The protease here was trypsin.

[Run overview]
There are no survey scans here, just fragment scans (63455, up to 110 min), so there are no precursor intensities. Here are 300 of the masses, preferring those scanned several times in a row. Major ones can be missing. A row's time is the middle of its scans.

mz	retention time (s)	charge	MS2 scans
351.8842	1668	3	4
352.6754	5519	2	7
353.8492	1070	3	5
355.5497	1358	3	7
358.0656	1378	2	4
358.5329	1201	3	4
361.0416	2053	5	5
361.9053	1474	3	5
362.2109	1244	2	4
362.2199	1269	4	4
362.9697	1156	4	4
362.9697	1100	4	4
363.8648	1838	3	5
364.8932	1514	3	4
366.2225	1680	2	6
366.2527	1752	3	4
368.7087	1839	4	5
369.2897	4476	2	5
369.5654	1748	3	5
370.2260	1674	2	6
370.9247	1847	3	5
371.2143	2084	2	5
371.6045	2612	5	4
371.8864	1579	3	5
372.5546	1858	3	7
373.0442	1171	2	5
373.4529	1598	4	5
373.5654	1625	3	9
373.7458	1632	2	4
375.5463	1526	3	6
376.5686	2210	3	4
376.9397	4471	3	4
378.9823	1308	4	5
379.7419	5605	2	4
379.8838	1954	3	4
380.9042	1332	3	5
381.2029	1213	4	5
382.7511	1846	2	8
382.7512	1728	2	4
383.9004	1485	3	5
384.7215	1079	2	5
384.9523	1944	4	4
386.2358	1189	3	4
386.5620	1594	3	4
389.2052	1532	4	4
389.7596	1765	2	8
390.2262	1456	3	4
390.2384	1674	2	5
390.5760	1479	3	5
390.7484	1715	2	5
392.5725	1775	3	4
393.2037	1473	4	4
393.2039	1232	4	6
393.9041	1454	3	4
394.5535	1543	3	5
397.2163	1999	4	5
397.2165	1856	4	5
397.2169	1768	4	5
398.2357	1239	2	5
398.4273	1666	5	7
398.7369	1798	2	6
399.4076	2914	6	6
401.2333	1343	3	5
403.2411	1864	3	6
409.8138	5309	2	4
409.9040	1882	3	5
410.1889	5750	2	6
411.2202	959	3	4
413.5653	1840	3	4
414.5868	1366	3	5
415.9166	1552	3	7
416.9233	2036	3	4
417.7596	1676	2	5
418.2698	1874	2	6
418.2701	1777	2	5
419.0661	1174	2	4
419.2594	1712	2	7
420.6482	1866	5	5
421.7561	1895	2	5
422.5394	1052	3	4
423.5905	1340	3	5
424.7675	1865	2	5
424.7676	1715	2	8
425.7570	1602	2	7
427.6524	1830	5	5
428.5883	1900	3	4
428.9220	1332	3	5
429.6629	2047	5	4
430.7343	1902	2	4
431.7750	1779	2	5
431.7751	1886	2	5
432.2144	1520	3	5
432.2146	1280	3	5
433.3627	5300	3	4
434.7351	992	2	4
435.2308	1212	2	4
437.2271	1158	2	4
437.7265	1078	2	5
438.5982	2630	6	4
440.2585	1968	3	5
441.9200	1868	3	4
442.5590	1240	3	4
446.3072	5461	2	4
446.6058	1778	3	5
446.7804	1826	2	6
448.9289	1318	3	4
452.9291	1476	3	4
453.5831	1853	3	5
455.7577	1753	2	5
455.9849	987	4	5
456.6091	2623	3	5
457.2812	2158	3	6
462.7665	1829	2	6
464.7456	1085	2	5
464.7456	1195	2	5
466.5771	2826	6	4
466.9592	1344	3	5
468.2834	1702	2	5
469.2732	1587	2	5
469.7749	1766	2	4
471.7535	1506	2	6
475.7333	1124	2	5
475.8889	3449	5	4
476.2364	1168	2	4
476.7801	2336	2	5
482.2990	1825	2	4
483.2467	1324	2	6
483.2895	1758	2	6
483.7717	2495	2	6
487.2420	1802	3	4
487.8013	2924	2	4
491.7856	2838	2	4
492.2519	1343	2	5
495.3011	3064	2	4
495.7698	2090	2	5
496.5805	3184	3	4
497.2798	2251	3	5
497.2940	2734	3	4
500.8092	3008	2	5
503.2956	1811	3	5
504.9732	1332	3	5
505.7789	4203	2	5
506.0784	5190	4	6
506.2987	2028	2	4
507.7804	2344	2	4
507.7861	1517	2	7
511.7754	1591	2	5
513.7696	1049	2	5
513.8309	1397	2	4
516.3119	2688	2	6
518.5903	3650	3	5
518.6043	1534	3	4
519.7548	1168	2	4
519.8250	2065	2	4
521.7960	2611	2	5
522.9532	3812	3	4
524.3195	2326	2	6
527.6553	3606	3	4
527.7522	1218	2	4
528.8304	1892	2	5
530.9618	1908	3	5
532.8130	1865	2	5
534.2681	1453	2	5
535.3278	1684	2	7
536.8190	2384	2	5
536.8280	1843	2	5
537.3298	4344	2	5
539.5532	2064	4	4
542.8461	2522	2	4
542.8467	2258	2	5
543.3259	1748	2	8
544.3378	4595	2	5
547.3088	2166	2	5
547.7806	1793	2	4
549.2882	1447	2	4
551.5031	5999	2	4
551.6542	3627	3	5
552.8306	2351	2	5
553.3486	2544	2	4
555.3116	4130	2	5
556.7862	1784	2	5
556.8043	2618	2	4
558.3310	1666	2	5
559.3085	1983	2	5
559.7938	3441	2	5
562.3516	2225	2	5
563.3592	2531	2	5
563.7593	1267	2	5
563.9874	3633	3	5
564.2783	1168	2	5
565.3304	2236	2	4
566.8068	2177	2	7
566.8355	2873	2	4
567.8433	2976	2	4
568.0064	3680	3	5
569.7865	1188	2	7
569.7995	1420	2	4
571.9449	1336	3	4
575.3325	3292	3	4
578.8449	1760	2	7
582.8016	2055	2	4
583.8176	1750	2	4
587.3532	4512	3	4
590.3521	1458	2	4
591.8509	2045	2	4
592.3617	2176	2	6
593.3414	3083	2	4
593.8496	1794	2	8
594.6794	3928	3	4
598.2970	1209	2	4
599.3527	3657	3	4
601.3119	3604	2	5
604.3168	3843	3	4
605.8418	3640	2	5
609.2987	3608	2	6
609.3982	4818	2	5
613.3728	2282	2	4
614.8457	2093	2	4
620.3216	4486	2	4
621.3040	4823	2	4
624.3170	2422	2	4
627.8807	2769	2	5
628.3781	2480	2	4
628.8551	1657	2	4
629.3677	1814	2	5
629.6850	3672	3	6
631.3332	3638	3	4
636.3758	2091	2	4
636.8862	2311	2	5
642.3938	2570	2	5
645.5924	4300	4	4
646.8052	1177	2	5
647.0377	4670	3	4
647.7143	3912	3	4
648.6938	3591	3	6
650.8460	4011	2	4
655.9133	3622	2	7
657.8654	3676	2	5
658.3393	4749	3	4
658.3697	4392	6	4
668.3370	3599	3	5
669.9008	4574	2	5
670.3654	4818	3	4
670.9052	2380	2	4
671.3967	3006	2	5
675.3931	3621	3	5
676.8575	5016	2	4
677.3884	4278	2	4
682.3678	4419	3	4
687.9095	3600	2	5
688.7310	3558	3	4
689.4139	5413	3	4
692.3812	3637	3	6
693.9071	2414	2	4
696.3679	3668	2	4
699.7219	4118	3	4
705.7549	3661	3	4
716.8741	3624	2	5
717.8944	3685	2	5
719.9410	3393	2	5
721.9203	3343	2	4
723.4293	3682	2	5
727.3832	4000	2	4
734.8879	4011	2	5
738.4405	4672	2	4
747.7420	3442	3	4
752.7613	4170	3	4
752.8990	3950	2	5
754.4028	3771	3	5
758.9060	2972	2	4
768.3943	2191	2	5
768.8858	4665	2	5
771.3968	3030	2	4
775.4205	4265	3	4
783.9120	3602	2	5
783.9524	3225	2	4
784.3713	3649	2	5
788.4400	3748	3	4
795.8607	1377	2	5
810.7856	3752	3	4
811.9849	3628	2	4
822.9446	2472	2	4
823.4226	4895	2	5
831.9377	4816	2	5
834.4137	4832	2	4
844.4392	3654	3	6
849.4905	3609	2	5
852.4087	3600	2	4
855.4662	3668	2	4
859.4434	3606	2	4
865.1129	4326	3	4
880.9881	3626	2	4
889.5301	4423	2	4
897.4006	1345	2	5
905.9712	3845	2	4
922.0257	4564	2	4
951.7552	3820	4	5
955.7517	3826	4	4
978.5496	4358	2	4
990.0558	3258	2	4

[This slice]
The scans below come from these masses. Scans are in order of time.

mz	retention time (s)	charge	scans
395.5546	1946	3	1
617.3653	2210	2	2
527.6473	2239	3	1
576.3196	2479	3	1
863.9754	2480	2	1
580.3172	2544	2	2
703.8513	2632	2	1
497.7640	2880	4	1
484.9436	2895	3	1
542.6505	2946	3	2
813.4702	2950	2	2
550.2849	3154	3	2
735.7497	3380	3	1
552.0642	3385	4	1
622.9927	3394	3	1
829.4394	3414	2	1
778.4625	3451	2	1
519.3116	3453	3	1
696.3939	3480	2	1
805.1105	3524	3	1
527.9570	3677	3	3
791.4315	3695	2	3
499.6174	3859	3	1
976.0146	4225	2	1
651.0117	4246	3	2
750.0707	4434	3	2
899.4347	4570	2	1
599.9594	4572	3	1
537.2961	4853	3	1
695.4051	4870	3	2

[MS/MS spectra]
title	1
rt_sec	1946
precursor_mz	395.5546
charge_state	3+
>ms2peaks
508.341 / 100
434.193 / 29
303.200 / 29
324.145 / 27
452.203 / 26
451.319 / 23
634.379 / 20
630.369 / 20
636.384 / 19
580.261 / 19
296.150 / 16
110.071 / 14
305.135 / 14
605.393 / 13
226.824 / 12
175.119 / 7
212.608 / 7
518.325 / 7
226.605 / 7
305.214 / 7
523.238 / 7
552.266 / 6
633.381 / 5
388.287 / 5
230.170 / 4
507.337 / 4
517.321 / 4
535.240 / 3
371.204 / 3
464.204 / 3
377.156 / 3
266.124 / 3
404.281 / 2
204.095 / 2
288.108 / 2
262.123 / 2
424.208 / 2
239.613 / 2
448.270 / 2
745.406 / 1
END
Assignment: HWQAGPGK(tmtpro)
Probability: 0.99
What each peak is: 110.071 (imm H), 226.605 (b(3)++), 262.123 (b(4)++), 296.150 (a(2)), 303.200 (y(3)++), 305.214 (cleaved tag), 324.145 (b(2)), 424.208 (a(3)), 434.193 (b(3)-H2O), 451.319 (y(1)), 452.203 (b(3)), 508.341 (y(2)), 523.238 (b(4)), 552.266 (a(5)), 580.261 (b(5)), 605.393 (y(3))

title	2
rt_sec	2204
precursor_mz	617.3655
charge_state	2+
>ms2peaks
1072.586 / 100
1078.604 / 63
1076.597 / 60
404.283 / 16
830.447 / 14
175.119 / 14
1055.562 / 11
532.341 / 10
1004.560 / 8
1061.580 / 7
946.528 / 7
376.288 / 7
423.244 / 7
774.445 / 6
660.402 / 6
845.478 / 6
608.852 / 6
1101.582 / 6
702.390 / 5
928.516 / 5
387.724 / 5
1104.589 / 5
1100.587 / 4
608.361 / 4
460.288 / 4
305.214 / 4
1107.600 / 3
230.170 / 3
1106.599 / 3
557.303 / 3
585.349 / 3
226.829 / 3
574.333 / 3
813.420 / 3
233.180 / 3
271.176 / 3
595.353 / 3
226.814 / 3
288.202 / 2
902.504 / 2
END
Assignment: (tmtpro)-VQQNATLR
Probability: 0.99
What each peak is: 175.119 (y(1)), 271.176 (y(2)-NH3), 288.202 (y(2)), 305.214 (cleaved tag), 376.288 (a(1)), 404.283 (b(1)), 460.288 (y(4)), 532.341 (b(2)), 557.303 (y(5)-NH3), 574.333 (y(5)), 608.361 (precursor-H2O++), 608.852 (precursor-NH3++), 660.402 (b(3)), 702.390 (y(6)), 774.445 (b(4)), 813.420 (y(7)-NH3), 830.447 (y(7)), 845.478 (b(5)), 928.516 (b(6)-H2O), 946.528 (b(6))

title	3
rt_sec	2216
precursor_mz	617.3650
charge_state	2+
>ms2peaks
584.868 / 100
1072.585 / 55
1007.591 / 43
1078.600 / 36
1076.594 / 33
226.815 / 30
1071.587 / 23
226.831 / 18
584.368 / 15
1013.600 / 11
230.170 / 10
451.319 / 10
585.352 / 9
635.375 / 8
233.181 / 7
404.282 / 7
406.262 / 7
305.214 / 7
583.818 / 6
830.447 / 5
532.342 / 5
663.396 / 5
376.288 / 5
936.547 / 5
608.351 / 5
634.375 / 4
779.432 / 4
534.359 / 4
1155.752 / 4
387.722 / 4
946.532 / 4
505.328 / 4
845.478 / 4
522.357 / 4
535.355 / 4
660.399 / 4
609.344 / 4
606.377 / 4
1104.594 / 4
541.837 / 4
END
The same precursor as scan 2 and at about the same time. Recurring here: scan 2's b(1), b(2), b(3), b(5), b(6) and y(7).
Assignment: (tmtpro)-VQQNATLR
Probability: 0.90
What each peak is: 305.214 (cleaved tag), 376.288 (a(1)), 404.282 (b(1)), 532.342 (b(2)), 660.399 (b(3)), 830.447 (y(7)), 845.478 (b(5)), 946.532 (b(6))

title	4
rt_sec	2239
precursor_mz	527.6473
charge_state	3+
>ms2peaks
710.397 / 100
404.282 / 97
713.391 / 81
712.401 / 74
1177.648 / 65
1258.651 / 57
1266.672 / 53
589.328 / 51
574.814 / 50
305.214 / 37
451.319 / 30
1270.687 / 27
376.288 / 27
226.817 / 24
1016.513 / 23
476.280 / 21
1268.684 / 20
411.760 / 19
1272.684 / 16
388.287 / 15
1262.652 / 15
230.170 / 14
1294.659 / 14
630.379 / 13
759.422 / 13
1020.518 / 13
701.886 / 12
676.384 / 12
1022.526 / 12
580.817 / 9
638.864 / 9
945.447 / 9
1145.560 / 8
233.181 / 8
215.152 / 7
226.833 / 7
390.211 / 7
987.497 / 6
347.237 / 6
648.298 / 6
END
Assignment: (tmtpro)-VPEETNRK(tmtpro)
Probability: 0.55
What each peak is: 305.214 (cleaved tag), 376.288 (a(1)), 404.282 (b(1)), 411.760 (y(4)++), 451.319 (y(1)), 476.280 (y(5)++), 580.817 (y(7)-NH3++), 589.328 (y(7)++), 630.379 (b(3)), 759.422 (b(4)), 1177.648 (y(7))

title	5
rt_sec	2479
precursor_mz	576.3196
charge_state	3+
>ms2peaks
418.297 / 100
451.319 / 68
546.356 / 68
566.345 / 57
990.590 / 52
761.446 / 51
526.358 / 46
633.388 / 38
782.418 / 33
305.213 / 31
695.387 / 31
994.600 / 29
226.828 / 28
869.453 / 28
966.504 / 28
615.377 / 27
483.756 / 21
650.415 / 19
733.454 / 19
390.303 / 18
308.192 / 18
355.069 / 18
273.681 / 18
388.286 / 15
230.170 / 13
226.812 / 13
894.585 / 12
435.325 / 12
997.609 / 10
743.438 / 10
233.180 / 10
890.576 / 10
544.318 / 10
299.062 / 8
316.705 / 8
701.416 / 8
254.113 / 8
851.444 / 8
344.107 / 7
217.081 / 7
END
Assignment: (tmtpro)-IQSQPSSEDK(tmtpro)
Probability: 0.99
What each peak is: 217.081 (int. SE), 305.213 (cleaved tag), 390.303 (a(1)), 418.297 (b(1)), 451.319 (y(1)), 483.756 (y(6)++), 546.356 (b(2)), 566.345 (y(2)), 615.377 (b(3)-H2O), 633.388 (b(3)), 695.387 (y(3)), 733.454 (a(4)), 743.438 (b(4)-H2O), 761.446 (b(4)), 782.418 (y(4)), 851.444 (y(5)-H2O), 869.453 (y(5)), 966.504 (y(6))

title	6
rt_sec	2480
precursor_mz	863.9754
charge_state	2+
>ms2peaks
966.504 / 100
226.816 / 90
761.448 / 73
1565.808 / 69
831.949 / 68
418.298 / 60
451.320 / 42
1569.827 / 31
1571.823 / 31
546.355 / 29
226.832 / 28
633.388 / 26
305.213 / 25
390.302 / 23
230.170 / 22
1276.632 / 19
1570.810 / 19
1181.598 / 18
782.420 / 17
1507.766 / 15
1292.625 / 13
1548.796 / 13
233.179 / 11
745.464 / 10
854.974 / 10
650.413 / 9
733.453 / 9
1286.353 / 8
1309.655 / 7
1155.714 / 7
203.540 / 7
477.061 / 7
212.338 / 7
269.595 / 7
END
Same neutral mass as scan 5, in a different charge state and at about the same time. Recurring here: that scan's b(1), b(2), b(3), b(4), y(1), y(4) and y(6).
Assignment: (tmtpro)-IQSQPSSEDK(tmtpro)
Probability: 0.99
What each peak is: 305.213 (cleaved tag), 390.302 (a(1)), 418.298 (b(1)), 451.320 (y(1)), 546.355 (b(2)), 633.388 (b(3)), 733.453 (a(4)), 761.448 (b(4)), 782.420 (y(4)), 854.974 (precursor-H2O++), 966.504 (y(6)), 1181.598 (y(8)), 1276.632 (b(9)), 1292.625 (y(9)-NH3), 1309.655 (y(9))

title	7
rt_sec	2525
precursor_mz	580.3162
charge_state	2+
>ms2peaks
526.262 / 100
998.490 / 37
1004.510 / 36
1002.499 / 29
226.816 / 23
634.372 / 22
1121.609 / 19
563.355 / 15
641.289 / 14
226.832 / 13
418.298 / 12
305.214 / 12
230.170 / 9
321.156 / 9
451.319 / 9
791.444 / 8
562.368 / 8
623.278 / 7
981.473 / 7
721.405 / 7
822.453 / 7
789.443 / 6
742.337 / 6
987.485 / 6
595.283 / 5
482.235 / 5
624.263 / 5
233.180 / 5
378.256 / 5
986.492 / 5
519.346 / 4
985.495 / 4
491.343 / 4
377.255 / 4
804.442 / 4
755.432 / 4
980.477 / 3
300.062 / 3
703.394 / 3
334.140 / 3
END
Assignment: (tmtpro)-ESLSTYR
Probability: 0.85
What each peak is: 305.214 (cleaved tag), 321.156 (y(2)-NH3), 526.262 (y(4)), 634.372 (b(3)), 703.394 (b(4)-H2O), 721.405 (b(4)), 804.442 (b(5)-H2O), 822.453 (b(5))

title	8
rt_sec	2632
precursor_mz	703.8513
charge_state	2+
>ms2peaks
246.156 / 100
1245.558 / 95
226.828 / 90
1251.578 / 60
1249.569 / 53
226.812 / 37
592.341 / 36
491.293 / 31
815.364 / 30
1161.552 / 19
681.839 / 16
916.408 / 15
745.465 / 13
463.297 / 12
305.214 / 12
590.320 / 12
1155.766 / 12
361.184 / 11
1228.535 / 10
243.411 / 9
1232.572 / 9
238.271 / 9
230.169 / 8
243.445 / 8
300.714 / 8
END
Assignment: (tmtpro)-WTPNNEDAR
Probability: 0.99
What each peak is: 246.156 (y(2)), 305.214 (cleaved tag), 361.184 (y(3)), 463.297 (a(1)), 491.293 (b(1)), 592.341 (b(2)), 815.364 (y(7)), 916.408 (y(8)), 1161.552 (b(7)), 1232.572 (b(8))

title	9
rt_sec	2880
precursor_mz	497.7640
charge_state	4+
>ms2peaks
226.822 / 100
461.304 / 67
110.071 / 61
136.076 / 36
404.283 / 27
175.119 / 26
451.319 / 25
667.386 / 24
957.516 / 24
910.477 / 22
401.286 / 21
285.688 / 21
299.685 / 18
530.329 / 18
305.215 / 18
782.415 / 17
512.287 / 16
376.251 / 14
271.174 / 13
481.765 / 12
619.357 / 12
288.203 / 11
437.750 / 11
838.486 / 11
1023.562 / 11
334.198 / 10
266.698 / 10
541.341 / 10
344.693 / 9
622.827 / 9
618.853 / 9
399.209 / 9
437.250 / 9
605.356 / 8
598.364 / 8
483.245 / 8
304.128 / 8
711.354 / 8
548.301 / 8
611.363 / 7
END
Assignment: (tmtpro)-VGHM(ox)GYIQDHELIR
Probability: 0.99
What each peak is: 110.071 (imm H), 136.076 (imm Y), 175.119 (y(1)), 271.174 (y(2)-NH3), 288.203 (y(2)), 299.685 (b(3)++), 305.215 (cleaved tag), 334.198 (y(5)++), 401.286 (y(3)), 404.283 (b(1)), 461.304 (b(2)), 481.765 (precursor-CH4SO++++), 483.245 (b(6)++), 512.287 (y(8)++), 530.329 (y(4)), 598.364 (b(3)), 667.386 (y(5)), 782.415 (y(6)), 910.477 (y(7)), 1023.562 (y(8))

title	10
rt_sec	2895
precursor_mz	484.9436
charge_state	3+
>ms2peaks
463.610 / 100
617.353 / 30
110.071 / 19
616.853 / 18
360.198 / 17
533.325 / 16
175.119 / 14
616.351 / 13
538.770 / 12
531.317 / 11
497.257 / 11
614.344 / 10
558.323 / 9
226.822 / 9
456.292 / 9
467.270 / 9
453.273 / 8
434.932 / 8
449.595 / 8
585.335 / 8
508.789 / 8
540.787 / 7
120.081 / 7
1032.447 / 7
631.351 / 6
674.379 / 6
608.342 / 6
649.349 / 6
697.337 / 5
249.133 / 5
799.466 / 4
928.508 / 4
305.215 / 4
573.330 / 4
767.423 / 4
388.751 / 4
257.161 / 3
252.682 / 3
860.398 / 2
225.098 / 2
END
Assignment: (tmtpro)-RETLEM(ox)VVR
Probability: 0.90
What each peak is: 175.119 (y(1)), 257.161 (y(2)-NH3), 305.215 (cleaved tag), 456.292 (y(4)-CH4SO), 463.610 (precursor-CH4SO+++), 467.270 (b(5)++), 540.787 (b(6)++), 573.330 (b(2)-NH3), 585.335 (y(5)-CH4SO), 631.351 (b(8)-NH3++), 674.379 (b(3)-NH3), 799.466 (y(7)-CH4SO), 928.508 (y(8)-CH4SO)

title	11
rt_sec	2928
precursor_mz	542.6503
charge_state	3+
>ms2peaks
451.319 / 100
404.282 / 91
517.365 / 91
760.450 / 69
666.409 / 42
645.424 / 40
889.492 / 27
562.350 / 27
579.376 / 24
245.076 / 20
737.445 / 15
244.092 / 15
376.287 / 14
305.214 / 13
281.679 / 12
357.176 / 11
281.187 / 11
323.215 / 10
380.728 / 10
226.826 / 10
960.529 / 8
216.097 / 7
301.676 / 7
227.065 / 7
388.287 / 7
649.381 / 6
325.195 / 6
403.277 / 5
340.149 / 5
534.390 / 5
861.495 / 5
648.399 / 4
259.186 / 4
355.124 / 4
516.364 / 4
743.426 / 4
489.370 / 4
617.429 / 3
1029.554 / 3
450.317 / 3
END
Assignment: (tmtpro)-VIQDEASQK(tmtpro)
Probability: 0.99
What each peak is: 216.097 (int. SQ), 227.065 (int. DE-H2O), 244.092 (int. QD), 245.076 (int. DE), 281.679 (y(2)-NH3++), 305.214 (cleaved tag), 325.195 (y(3)-NH3++), 357.176 (int. IQD), 376.287 (a(1)), 404.282 (b(1)), 451.319 (y(1)), 489.370 (a(2)), 517.365 (b(2)), 562.350 (y(2)-NH3), 579.376 (y(2)), 617.429 (a(3)), 645.424 (b(3)), 648.399 (y(3)-H2O), 649.381 (y(3)-NH3), 666.409 (y(3)), 737.445 (y(4)), 743.426 (b(4)-NH3), 760.450 (b(4)), 861.495 (a(5)), 889.492 (b(5)), 960.529 (b(6)), 1029.554 (b(7)-H2O)

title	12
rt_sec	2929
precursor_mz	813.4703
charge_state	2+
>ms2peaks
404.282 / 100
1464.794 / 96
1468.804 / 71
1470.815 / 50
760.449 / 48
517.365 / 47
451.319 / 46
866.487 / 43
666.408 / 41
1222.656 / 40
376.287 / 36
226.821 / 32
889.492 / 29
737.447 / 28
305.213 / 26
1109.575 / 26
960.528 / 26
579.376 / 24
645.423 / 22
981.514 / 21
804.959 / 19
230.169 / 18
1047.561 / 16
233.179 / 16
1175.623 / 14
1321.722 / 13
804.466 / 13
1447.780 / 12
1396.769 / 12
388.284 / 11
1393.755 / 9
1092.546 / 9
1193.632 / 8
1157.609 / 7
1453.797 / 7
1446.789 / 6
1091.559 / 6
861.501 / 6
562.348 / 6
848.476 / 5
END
Same neutral mass as scan 11, at another charge and at about the same time. The peaks in common include that scan's b(3), b(4), b(5), b(6), y(1), y(2), y(3) and y(4).
Assignment: (tmtpro)-VIQDEASQK(tmtpro)
Probability: 0.99
What each peak is: 305.213 (cleaved tag), 376.287 (a(1)), 404.282 (b(1)), 451.319 (y(1)), 517.365 (b(2)), 562.348 (y(2)-NH3), 579.376 (y(2)), 645.423 (b(3)), 666.408 (y(3)), 737.447 (y(4)), 760.449 (b(4)), 804.466 (precursor-H2O++), 804.959 (precursor-NH3++), 848.476 (y(5)-H2O), 861.501 (a(5)), 866.487 (y(5)), 889.492 (b(5)), 960.528 (b(6)), 981.514 (y(6)), 1047.561 (b(7)), 1091.559 (y(7)-H2O), 1092.546 (y(7)-NH3), 1109.575 (y(7)), 1157.609 (b(8)-H2O), 1175.623 (b(8)), 1222.656 (y(8))

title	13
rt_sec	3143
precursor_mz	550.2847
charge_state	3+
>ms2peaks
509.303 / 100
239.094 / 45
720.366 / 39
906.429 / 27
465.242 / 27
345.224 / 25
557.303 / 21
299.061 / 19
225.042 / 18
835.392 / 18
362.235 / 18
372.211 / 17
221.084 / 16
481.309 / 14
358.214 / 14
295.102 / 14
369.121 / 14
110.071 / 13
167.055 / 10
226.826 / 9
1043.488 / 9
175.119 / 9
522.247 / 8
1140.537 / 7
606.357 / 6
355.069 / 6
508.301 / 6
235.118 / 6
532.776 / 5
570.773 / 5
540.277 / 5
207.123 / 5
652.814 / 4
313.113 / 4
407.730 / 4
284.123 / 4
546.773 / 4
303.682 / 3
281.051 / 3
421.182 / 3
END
Assignment: (tmtpro)-GFPHADYPDAVR
Probability: 0.99
What each peak is: 110.071 (imm H), 175.119 (y(1)), 207.123 (int. PH-CO), 235.118 (int. PH), 284.123 (int. PDA), 345.224 (y(3)), 362.235 (b(1)), 372.211 (b(4)++), 407.730 (b(5)++), 421.182 (int. PHAD), 465.242 (b(6)++), 481.309 (a(2)), 509.303 (b(2)), 522.247 (y(9)++), 540.277 (y(5)-NH3), 546.773 (b(7)++), 557.303 (y(5)), 570.773 (y(10)++), 606.357 (b(3)), 652.814 (b(9)++), 720.366 (y(6)), 835.392 (y(7)), 906.429 (y(8)), 1043.488 (y(9)), 1140.537 (y(10))

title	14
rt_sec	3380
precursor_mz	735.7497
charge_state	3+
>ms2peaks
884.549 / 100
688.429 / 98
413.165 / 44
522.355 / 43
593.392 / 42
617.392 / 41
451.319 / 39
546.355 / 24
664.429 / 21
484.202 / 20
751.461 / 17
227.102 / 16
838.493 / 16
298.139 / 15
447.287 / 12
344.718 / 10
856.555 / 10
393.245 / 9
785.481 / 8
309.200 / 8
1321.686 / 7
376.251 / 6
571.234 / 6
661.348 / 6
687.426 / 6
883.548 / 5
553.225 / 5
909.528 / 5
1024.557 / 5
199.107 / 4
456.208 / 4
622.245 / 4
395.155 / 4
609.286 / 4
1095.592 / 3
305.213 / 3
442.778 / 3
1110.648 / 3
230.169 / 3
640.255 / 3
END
Assignment: (tmtpro)-AAVAAPVPEADASSAAAK(tmtpro)
Probability: 0.99
What each peak is: 199.107 (int. PE-CO), 227.102 (int. PE), 298.139 (int. PEA), 305.213 (cleaved tag), 376.251 (b(1)), 413.165 (int. PEAD), 447.287 (b(2)), 451.319 (y(1)), 484.202 (int. PEADA), 522.355 (y(2)), 546.355 (b(3)), 571.234 (int. PEADAS), 593.392 (y(3)), 609.286 (int. PVPEAD), 617.392 (b(4)), 661.348 (y(11)++), 664.429 (y(4)), 688.429 (b(5)), 751.461 (y(5)), 785.481 (b(6)), 838.493 (y(6)), 856.555 (a(7)), 884.549 (b(7)), 909.528 (y(7)), 1024.557 (y(8)), 1095.592 (y(9)), 1110.648 (b(9)), 1321.686 (y(11))

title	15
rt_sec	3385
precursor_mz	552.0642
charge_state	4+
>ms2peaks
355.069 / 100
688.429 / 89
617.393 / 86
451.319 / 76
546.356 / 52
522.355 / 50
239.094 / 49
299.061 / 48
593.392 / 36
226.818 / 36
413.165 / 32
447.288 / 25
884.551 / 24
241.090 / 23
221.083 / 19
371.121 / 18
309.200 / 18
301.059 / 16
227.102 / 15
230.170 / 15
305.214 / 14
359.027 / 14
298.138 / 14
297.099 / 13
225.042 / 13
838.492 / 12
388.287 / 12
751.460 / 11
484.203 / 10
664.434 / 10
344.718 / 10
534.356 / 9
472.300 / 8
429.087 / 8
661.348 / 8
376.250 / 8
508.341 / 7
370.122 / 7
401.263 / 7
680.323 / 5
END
The same neutral mass as scan 14, at another charge and at about the same time. Recurring here: that scan's b(7), y(1), y(2), y(3), y(4), y(5), y(6) and y(11)++.
Assignment: (tmtpro)-AAVAAPVPEADASSAAAK(tmtpro)
Probability: 0.99
What each peak is: 227.102 (int. PE), 298.138 (int. PEA), 305.214 (cleaved tag), 376.250 (b(1)), 413.165 (int. PEAD), 447.288 (b(2)), 451.319 (y(1)), 484.203 (int. PEADA), 522.355 (y(2)), 546.356 (b(3)), 593.392 (y(3)), 617.393 (b(4)), 661.348 (y(11)++), 664.434 (y(4)), 688.429 (b(5)), 751.460 (y(5)), 838.492 (y(6)), 884.551 (b(7))

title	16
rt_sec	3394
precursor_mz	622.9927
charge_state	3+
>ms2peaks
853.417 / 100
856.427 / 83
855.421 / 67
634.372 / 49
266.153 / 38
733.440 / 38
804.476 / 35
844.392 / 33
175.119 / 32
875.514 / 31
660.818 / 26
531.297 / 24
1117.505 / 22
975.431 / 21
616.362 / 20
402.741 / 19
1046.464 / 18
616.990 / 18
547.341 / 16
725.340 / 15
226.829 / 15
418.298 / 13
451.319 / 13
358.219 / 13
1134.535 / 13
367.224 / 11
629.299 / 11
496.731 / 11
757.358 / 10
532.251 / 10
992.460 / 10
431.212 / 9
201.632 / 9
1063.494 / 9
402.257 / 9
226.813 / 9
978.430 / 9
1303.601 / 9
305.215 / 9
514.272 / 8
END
Assignment: (tmtpro)-LESVAAMSQDEARR
Probability: 0.99
What each peak is: 175.119 (y(1)), 201.632 (y(3)++), 266.153 (y(4)++), 305.215 (cleaved tag), 402.257 (y(3)), 418.298 (b(1)), 431.212 (y(7)++), 496.731 (y(8)++), 514.272 (y(4)-NH3), 531.297 (y(4)), 532.251 (y(9)++), 547.341 (b(2)), 616.362 (b(3)-H2O), 616.990 (precursor-H2O+++), 629.299 (y(5)-NH3), 634.372 (b(3)), 660.818 (y(12)++), 725.340 (y(13)++), 733.440 (b(4)), 757.358 (y(6)-NH3), 804.476 (b(5)), 844.392 (y(7)-NH3), 875.514 (b(6)), 975.431 (y(8)-NH3), 992.460 (y(8)), 1046.464 (y(9)-NH3), 1063.494 (y(9)), 1117.505 (y(10)-NH3), 1134.535 (y(10)), 1303.601 (y(12)-NH3)

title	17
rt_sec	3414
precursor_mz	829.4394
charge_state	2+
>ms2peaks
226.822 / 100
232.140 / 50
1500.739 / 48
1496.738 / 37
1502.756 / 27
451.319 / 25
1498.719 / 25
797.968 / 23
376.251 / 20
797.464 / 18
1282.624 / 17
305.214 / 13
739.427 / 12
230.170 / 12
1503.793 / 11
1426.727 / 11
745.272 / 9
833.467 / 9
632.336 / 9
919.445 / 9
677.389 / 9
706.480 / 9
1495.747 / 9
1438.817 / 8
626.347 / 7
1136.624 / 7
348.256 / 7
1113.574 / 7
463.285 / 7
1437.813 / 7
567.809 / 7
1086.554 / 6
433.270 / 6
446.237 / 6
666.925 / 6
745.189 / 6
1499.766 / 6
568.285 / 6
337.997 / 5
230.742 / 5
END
Assignment: (tmtpro)-ASYLGTESVVDGR
Probability: 0.99
What each peak is: 232.140 (y(2)), 305.214 (cleaved tag), 348.256 (a(1)), 376.251 (b(1)), 446.237 (y(4)), 463.285 (b(2)), 626.347 (b(3)), 632.336 (y(6)), 739.427 (b(4)), 919.445 (y(9)), 1113.574 (b(8)), 1282.624 (y(12)), 1426.727 (b(11))

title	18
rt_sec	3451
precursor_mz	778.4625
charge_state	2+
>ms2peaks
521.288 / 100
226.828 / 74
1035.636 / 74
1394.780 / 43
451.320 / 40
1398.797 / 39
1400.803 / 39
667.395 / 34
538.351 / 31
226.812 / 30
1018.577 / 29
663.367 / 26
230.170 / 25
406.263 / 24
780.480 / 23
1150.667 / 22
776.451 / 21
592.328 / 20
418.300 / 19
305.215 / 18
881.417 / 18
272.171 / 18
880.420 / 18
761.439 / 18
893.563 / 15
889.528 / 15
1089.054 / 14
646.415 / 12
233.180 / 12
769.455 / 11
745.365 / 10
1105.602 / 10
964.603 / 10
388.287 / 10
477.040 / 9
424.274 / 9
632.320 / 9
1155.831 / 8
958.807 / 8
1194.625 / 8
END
Assignment: (tmtpro)-TN(deam)AALIESK(tmtpro)
Probability: 0.99
What each peak is: 305.215 (cleaved tag), 406.263 (b(1)), 451.320 (y(1)), 521.288 (b(2)), 538.351 (y(2)), 592.328 (b(3)), 663.367 (b(4)), 667.395 (y(3)), 769.455 (precursor-H2O++), 776.451 (b(5)), 780.480 (y(4)), 889.528 (b(6)), 893.563 (y(5)), 964.603 (y(6)), 1018.577 (b(7)), 1035.636 (y(7)), 1105.602 (b(8)), 1150.667 (y(8))

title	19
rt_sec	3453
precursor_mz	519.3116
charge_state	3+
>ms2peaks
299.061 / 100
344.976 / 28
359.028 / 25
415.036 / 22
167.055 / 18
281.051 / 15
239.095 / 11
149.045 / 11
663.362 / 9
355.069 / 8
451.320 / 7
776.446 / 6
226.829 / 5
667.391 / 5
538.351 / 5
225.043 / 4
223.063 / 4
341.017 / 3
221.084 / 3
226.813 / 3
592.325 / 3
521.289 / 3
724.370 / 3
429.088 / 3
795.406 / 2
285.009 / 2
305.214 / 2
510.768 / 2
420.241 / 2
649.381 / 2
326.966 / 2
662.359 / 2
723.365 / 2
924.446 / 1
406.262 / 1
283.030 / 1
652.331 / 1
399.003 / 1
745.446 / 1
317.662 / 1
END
Same neutral mass as scan 18, in a different charge state and at about the same time. The peaks in common include that scan's b(1), b(2), b(3), b(4), b(5), y(1), y(2) and y(3).
Assignment: (tmtpro)-TN(deam)AALIESK(tmtpro)
Probability: 0.90
What each peak is: 305.214 (cleaved tag), 406.262 (b(1)), 451.320 (y(1)), 521.289 (b(2)), 538.351 (y(2)), 592.325 (b(3)), 649.381 (y(3)-H2O), 663.362 (b(4)), 667.391 (y(3)), 776.446 (b(5))

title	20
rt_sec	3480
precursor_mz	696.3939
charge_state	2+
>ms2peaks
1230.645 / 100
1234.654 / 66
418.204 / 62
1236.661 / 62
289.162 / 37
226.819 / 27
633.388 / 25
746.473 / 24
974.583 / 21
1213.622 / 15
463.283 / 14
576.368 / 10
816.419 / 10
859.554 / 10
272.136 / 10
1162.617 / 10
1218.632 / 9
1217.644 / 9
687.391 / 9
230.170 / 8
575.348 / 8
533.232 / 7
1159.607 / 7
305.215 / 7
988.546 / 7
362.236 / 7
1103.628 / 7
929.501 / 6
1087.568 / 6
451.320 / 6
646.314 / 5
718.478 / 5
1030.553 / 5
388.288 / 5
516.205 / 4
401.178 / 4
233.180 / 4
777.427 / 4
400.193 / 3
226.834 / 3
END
Assignment: (tmtpro)-GTIGLIDENR
Probability: 0.99
What each peak is: 272.136 (y(2)-NH3), 289.162 (y(2)), 305.215 (cleaved tag), 362.236 (b(1)), 400.193 (y(3)-H2O), 401.178 (y(3)-NH3), 418.204 (y(3)), 463.283 (b(2)), 516.205 (y(4)-NH3), 533.232 (y(4)), 576.368 (b(3)), 633.388 (b(4)), 646.314 (y(5)), 687.391 (precursor-H2O++), 718.478 (a(5)), 746.473 (b(5)), 816.419 (y(7)), 859.554 (b(6)), 929.501 (y(8)), 974.583 (b(7)), 1030.553 (y(9)), 1103.628 (b(8))

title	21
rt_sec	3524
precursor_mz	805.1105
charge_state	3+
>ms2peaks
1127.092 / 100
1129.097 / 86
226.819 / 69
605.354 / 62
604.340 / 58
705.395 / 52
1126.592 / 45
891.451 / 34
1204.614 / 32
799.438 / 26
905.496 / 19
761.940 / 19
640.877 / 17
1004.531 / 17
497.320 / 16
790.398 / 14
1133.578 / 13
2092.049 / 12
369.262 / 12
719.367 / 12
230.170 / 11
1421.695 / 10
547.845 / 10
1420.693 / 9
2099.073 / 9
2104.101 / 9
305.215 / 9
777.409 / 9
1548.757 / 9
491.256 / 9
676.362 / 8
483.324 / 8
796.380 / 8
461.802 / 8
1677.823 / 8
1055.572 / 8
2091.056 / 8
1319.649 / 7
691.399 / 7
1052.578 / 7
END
Assignment: (tmtpro)-K(tmtpro)QGATDAEITADLASASR
Probability: 0.99
What each peak is: 305.215 (cleaved tag), 369.262 (b(1)++), 461.802 (b(3)++), 491.256 (y(5)), 497.320 (b(4)++), 547.845 (b(5)++), 604.340 (y(6)), 605.354 (b(6)++), 640.877 (b(7)++), 705.395 (b(8)++), 719.367 (y(7)), 761.940 (b(9)++), 790.398 (y(8)), 799.438 (precursor-NH3+++), 891.451 (y(9)), 905.496 (b(12)++), 1004.531 (y(10)), 1133.578 (y(11)), 1204.614 (y(12)), 1319.649 (y(13)), 1420.693 (y(14)), 1421.695 (y(14) isotope), 1548.757 (y(16))

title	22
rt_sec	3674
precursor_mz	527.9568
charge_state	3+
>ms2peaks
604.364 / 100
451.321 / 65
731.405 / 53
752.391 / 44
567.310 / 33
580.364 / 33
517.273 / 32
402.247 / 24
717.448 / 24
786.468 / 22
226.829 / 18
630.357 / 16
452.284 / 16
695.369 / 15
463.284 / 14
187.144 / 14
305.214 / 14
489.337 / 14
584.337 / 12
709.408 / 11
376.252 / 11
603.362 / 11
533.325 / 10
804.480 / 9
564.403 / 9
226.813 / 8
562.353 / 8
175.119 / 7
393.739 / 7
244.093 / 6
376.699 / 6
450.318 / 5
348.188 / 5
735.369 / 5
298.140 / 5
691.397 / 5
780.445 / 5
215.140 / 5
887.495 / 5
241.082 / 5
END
Assignment: (tmtpro)-FDQGVTIDQVR
Probability: 0.99
What each peak is: 175.119 (y(1)), 305.214 (cleaved tag), 402.247 (y(3)), 452.284 (b(1)), 517.273 (y(4)), 567.310 (b(2)), 630.357 (y(5)), 695.369 (b(3)), 731.405 (y(6)), 735.369 (b(4)-NH3), 752.391 (b(4)), 887.495 (y(8))
Likely interfering peptide: (tmtpro)-ALDLSAEEK(tmtpro)/3 at m/z 528.64, with 451.321 (y(1)), 489.337 (b(2)), 580.364 (y(2)), 604.364 (b(3)), 709.408 (y(3)), 717.448 (b(4)), 780.445 (y(4)), 804.480 (b(5))

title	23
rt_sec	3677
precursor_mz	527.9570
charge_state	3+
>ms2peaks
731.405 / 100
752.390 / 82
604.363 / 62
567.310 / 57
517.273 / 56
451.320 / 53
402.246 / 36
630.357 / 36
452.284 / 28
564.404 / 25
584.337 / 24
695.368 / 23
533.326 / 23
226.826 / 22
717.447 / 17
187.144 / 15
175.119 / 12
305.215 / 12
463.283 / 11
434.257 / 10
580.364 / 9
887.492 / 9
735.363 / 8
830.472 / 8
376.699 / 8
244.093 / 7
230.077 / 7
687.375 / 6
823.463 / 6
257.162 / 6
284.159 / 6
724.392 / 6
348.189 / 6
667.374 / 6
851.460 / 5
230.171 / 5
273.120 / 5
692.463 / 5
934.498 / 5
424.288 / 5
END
The same precursor as scan 22 and at about the same time. Recurring here: that scan's b(3), b(4), y(1), y(3), y(4), y(5), y(6) and y(8).
Assignment: (tmtpro)-FDQGVTIDQVR
Probability: 0.99
What each peak is: 175.119 (y(1)), 244.093 (int. DQ), 257.162 (y(2)-NH3), 305.215 (cleaved tag), 402.246 (y(3)), 424.288 (a(1)), 452.284 (b(1)), 517.273 (y(4)), 567.310 (b(2)), 630.357 (y(5)), 667.374 (a(3)), 695.368 (b(3)), 724.392 (a(4)), 731.405 (y(6)), 735.363 (b(4)-NH3), 752.390 (b(4)), 823.463 (a(5)), 830.472 (y(7)), 851.460 (b(5)), 887.492 (y(8)), 934.498 (b(6)-H2O)

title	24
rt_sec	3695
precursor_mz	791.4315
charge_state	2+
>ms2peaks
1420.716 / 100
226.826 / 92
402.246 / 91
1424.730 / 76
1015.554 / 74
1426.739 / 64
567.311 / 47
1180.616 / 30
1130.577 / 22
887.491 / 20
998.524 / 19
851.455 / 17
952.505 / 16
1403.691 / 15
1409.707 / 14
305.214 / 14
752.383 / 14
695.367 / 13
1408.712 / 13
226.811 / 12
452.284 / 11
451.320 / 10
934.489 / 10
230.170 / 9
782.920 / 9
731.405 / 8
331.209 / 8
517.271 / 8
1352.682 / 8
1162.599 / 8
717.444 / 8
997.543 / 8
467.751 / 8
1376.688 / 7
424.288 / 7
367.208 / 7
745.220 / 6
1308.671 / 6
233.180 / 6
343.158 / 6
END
Same neutral mass as scan 22, in a different charge state and at about the same time. The peaks in common include that scan's b(1), b(2), b(3), b(4), y(3), y(4), y(6) and y(8).
Assignment: (tmtpro)-FDQGVTIDQVR
Probability: 0.99
What each peak is: 305.214 (cleaved tag), 402.246 (y(3)), 424.288 (a(1)), 452.284 (b(1)), 517.271 (y(4)), 567.311 (b(2)), 695.367 (b(3)), 731.405 (y(6)), 752.383 (b(4)), 782.920 (precursor-NH3++), 851.455 (b(5)), 887.491 (y(8)), 934.489 (b(6)-H2O), 952.505 (b(6)), 997.543 (y(9)-H2O), 998.524 (y(9)-NH3), 1015.554 (y(9)), 1130.577 (y(10)), 1162.599 (b(8)-H2O), 1180.616 (b(8)), 1308.671 (b(9))

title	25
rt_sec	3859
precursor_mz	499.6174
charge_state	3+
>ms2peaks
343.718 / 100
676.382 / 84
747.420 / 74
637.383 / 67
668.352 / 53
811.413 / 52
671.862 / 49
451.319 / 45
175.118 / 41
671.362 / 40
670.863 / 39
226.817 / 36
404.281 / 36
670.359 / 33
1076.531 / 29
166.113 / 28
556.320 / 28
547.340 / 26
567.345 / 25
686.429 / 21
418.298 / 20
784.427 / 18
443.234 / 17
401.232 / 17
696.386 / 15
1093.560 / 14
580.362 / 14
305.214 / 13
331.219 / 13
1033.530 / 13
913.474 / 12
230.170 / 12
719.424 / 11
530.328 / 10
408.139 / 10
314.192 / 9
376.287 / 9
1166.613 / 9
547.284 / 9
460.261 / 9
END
Assignment: (tmtpro)-VYEDLLERR
Probability: 0.99
What each peak is: 166.113 (y(2)++), 175.118 (y(1)), 305.214 (cleaved tag), 314.192 (y(2)-NH3), 331.219 (y(2)), 343.718 (y(5)++), 376.287 (a(1)), 401.232 (y(6)++), 404.281 (b(1)), 408.139 (int. YED), 443.234 (y(3)-NH3), 460.261 (y(3)), 547.284 (y(8)++), 556.320 (y(4)-NH3), 567.345 (b(2)), 686.429 (y(5)), 696.386 (b(3)), 784.427 (y(6)-NH3), 811.413 (b(4)), 913.474 (y(7)-NH3), 1076.531 (y(8)-NH3), 1093.560 (y(8)), 1166.613 (b(7))

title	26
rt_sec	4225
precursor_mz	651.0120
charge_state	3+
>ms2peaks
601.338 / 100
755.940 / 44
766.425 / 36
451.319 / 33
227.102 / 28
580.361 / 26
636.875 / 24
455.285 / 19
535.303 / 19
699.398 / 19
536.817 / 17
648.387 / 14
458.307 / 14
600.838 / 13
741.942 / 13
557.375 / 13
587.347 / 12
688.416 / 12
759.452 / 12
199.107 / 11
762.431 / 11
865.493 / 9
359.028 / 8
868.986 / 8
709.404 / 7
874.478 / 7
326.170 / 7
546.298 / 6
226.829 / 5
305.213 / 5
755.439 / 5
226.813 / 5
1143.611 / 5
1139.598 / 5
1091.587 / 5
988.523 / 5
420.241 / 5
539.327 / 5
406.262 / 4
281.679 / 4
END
Assignment: (tmtpro)-TELNSNNDAMVGILR
Probability: 0.99
What each peak is: 305.213 (cleaved tag), 406.262 (b(1)), 458.307 (y(4)), 535.303 (b(2)), 557.375 (y(5)), 648.387 (b(3)), 688.416 (y(6)), 759.452 (y(7)), 762.431 (b(4)), 874.478 (y(8)), 988.523 (y(9))
Likely interfering peptide: (tmtpro)-DGK(tmtpro)YEVPLPEVGEEK(tmtpro)/4 at m/z 651.12, with 451.319 (y(1)), 580.361 (y(2)), 709.404 (y(3)), 766.425 (y(4)), 865.493 (y(5)), 1091.587 (y(7))

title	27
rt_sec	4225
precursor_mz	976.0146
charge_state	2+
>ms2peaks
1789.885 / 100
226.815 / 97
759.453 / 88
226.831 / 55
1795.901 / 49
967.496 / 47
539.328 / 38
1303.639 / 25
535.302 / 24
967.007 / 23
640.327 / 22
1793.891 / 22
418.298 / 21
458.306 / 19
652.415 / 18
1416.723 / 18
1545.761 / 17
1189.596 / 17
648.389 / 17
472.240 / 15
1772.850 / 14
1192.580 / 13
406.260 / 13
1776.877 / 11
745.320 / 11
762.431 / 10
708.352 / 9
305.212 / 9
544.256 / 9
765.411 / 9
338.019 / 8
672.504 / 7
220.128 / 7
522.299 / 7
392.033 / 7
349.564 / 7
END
Same neutral mass as scan 26, at another charge and at about the same time. The peaks in common include that scan's b(1), b(2), b(3), b(4), y(4) and y(7).
Assignment: (tmtpro)-TELNSNNDAMVGILR
Probability: 0.99
What each peak is: 305.212 (cleaved tag), 406.260 (b(1)), 458.306 (y(4)), 535.302 (b(2)), 648.389 (b(3)), 759.453 (y(7)), 762.431 (b(4)), 967.007 (precursor-H2O++), 967.496 (precursor-NH3++), 1189.596 (y(11)), 1192.580 (b(8)), 1303.639 (y(12)), 1416.723 (y(13)), 1545.761 (y(14))

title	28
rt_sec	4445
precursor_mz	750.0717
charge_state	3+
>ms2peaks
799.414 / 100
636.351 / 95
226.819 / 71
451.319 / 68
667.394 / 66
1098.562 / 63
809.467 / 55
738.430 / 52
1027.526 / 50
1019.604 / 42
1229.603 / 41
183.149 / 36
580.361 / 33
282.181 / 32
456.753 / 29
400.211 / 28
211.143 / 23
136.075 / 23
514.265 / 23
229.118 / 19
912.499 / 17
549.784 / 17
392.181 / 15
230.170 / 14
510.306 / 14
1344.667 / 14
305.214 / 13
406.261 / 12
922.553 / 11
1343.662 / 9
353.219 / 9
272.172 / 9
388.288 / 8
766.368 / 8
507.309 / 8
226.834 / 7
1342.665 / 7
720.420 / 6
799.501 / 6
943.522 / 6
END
Assignment: (tmtpro)-TTEYIDAMPIAASEK(tmtpro)
Probability: 0.99
What each peak is: 136.075 (imm Y), 183.149 (int. PI-CO), 211.143 (int. PI), 229.118 (int. ID), 282.181 (int. PIA), 305.214 (cleaved tag), 353.219 (int. PIAA), 392.181 (int. YID), 406.261 (b(1)), 451.319 (y(1)), 507.309 (b(2)), 510.306 (y(7)++), 580.361 (y(2)), 636.351 (b(3)), 667.394 (y(3)), 720.420 (y(4)-H2O), 738.430 (y(4)), 799.414 (b(4)), 809.467 (y(5)), 912.499 (b(5)), 922.553 (y(6)), 1019.604 (y(7)), 1027.526 (b(6)), 1098.562 (b(7)), 1229.603 (b(8))

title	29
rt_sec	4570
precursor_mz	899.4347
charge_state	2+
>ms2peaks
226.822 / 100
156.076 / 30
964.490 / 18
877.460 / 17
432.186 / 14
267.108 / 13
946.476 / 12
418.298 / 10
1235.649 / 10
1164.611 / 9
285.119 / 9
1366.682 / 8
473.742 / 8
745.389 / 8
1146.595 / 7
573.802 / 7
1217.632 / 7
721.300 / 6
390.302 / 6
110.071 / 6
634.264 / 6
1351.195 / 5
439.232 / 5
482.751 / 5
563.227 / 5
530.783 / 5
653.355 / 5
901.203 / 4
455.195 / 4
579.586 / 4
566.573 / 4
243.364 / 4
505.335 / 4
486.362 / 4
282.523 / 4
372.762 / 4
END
Assignment: (tmtpro)-ISNEESISAMFEH
Probability: 0.99
What each peak is: 110.071 (imm H), 156.076 (y(1)), 267.108 (y(2)-H2O), 285.119 (y(2)), 390.302 (a(1)), 418.298 (b(1)), 432.186 (y(3)), 505.335 (b(2)), 563.227 (y(4)), 634.264 (y(5)), 721.300 (y(6)), 877.460 (b(5)), 946.476 (b(6)-H2O), 964.490 (b(6)), 1146.595 (b(8)-H2O), 1164.611 (b(8)), 1217.632 (b(9)-H2O), 1235.649 (b(9)), 1366.682 (b(10))

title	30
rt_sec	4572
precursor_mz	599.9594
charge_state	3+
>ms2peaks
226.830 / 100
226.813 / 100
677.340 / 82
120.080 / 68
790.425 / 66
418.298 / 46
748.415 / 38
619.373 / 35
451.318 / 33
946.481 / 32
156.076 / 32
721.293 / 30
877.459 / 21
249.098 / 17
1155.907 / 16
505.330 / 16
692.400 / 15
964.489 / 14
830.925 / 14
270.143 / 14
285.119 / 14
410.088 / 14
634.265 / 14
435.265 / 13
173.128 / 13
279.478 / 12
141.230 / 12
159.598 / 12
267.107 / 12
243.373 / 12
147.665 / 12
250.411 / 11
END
Same neutral mass as scan 29, at another charge and at about the same time. Shared peaks include that scan's b(1), b(2), b(5), b(6), y(1), y(2), y(5) and y(6).
Assignment: (tmtpro)-ISNEESISAMFEH
Probability: 0.99
What each peak is: 120.080 (imm F), 156.076 (y(1)), 267.107 (y(2)-H2O), 285.119 (y(2)), 418.298 (b(1)), 505.330 (b(2)), 619.373 (b(3)), 634.265 (y(5)), 721.293 (y(6)), 748.415 (b(4)), 877.459 (b(5)), 946.481 (b(6)-H2O), 964.489 (b(6))

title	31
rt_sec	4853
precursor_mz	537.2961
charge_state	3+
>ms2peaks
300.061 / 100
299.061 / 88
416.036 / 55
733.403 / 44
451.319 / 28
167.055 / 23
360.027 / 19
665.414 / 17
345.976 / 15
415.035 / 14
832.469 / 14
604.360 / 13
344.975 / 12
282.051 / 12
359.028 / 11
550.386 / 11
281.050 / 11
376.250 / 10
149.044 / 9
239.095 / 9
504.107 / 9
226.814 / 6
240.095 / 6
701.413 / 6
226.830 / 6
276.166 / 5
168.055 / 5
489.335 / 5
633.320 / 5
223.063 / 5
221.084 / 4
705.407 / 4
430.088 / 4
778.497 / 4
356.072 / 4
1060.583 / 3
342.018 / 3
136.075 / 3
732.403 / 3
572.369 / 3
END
Assignment: (tmtpro)-APVEYLLEDTR
Probability: 0.90
What each peak is: 136.075 (imm Y), 276.166 (y(2)), 376.250 (b(1)), 572.369 (b(3)), 633.320 (y(5)), 701.413 (b(4))

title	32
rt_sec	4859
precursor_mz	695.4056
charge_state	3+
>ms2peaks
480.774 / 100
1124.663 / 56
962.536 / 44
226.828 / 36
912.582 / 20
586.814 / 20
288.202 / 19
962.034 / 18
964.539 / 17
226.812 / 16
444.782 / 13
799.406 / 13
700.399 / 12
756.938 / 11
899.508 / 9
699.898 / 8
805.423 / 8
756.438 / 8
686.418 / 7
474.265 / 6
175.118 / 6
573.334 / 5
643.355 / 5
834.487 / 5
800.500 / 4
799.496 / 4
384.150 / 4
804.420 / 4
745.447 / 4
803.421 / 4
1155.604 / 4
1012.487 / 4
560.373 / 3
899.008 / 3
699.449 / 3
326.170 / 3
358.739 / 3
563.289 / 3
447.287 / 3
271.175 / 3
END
Assignment: (tmtpro)-AALREDPDILLVGELR
Probability: 0.99
What each peak is: 175.118 (y(1)), 271.175 (y(2)-NH3), 288.202 (y(2)), 326.170 (int. PDI), 358.739 (b(4)++), 447.287 (b(2)), 474.265 (y(4)), 480.774 (b(6)++), 560.373 (b(3)), 573.334 (y(5)), 586.814 (b(8)++), 643.355 (b(9)++), 686.418 (y(6)), 699.449 (b(4)-NH3), 699.898 (b(10)++), 700.399 (b(10)++ isotope), 756.438 (b(11)++), 756.938 (b(11)++ isotope), 799.496 (y(7)), 800.500 (y(7) isotope), 834.487 (b(13)++), 899.008 (b(14)++), 912.582 (y(8)), 1124.663 (y(10))

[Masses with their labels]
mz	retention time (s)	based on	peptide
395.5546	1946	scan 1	HWQAGPGK(tmtpro)
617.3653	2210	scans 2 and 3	(tmtpro)-VQQNATLR
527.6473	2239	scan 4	(tmtpro)-VPEETNRK(tmtpro) (uncertain)
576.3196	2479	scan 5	(tmtpro)-IQSQPSSEDK(tmtpro)
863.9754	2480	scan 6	(tmtpro)-IQSQPSSEDK(tmtpro)
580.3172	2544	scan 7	(tmtpro)-ESLSTYR
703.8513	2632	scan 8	(tmtpro)-WTPNNEDAR
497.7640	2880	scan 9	(tmtpro)-VGHM(ox)GYIQDHELIR
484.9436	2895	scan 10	(tmtpro)-RETLEM(ox)VVR
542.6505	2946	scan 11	(tmtpro)-VIQDEASQK(tmtpro)
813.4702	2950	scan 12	(tmtpro)-VIQDEASQK(tmtpro)
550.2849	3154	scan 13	(tmtpro)-GFPHADYPDAVR
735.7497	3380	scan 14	(tmtpro)-AAVAAPVPEADASSAAAK(tmtpro)
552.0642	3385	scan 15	(tmtpro)-AAVAAPVPEADASSAAAK(tmtpro)
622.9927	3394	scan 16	(tmtpro)-LESVAAMSQDEARR
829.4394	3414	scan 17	(tmtpro)-ASYLGTESVVDGR
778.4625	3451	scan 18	(tmtpro)-TN(deam)AALIESK(tmtpro)
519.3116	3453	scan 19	(tmtpro)-TN(deam)AALIESK(tmtpro)
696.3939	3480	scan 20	(tmtpro)-GTIGLIDENR
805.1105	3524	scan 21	(tmtpro)-K(tmtpro)QGATDAEITADLASASR
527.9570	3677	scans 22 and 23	(tmtpro)-FDQGVTIDQVR
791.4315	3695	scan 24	(tmtpro)-FDQGVTIDQVR
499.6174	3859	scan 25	(tmtpro)-VYEDLLERR
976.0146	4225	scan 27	(tmtpro)-TELNSNNDAMVGILR
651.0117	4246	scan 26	(tmtpro)-TELNSNNDAMVGILR
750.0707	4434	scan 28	(tmtpro)-TTEYIDAMPIAASEK(tmtpro)
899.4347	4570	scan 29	(tmtpro)-ISNEESISAMFEH
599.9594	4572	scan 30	(tmtpro)-ISNEESISAMFEH
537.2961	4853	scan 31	(tmtpro)-APVEYLLEDTR
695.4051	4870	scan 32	(tmtpro)-AALREDPDILLVGELR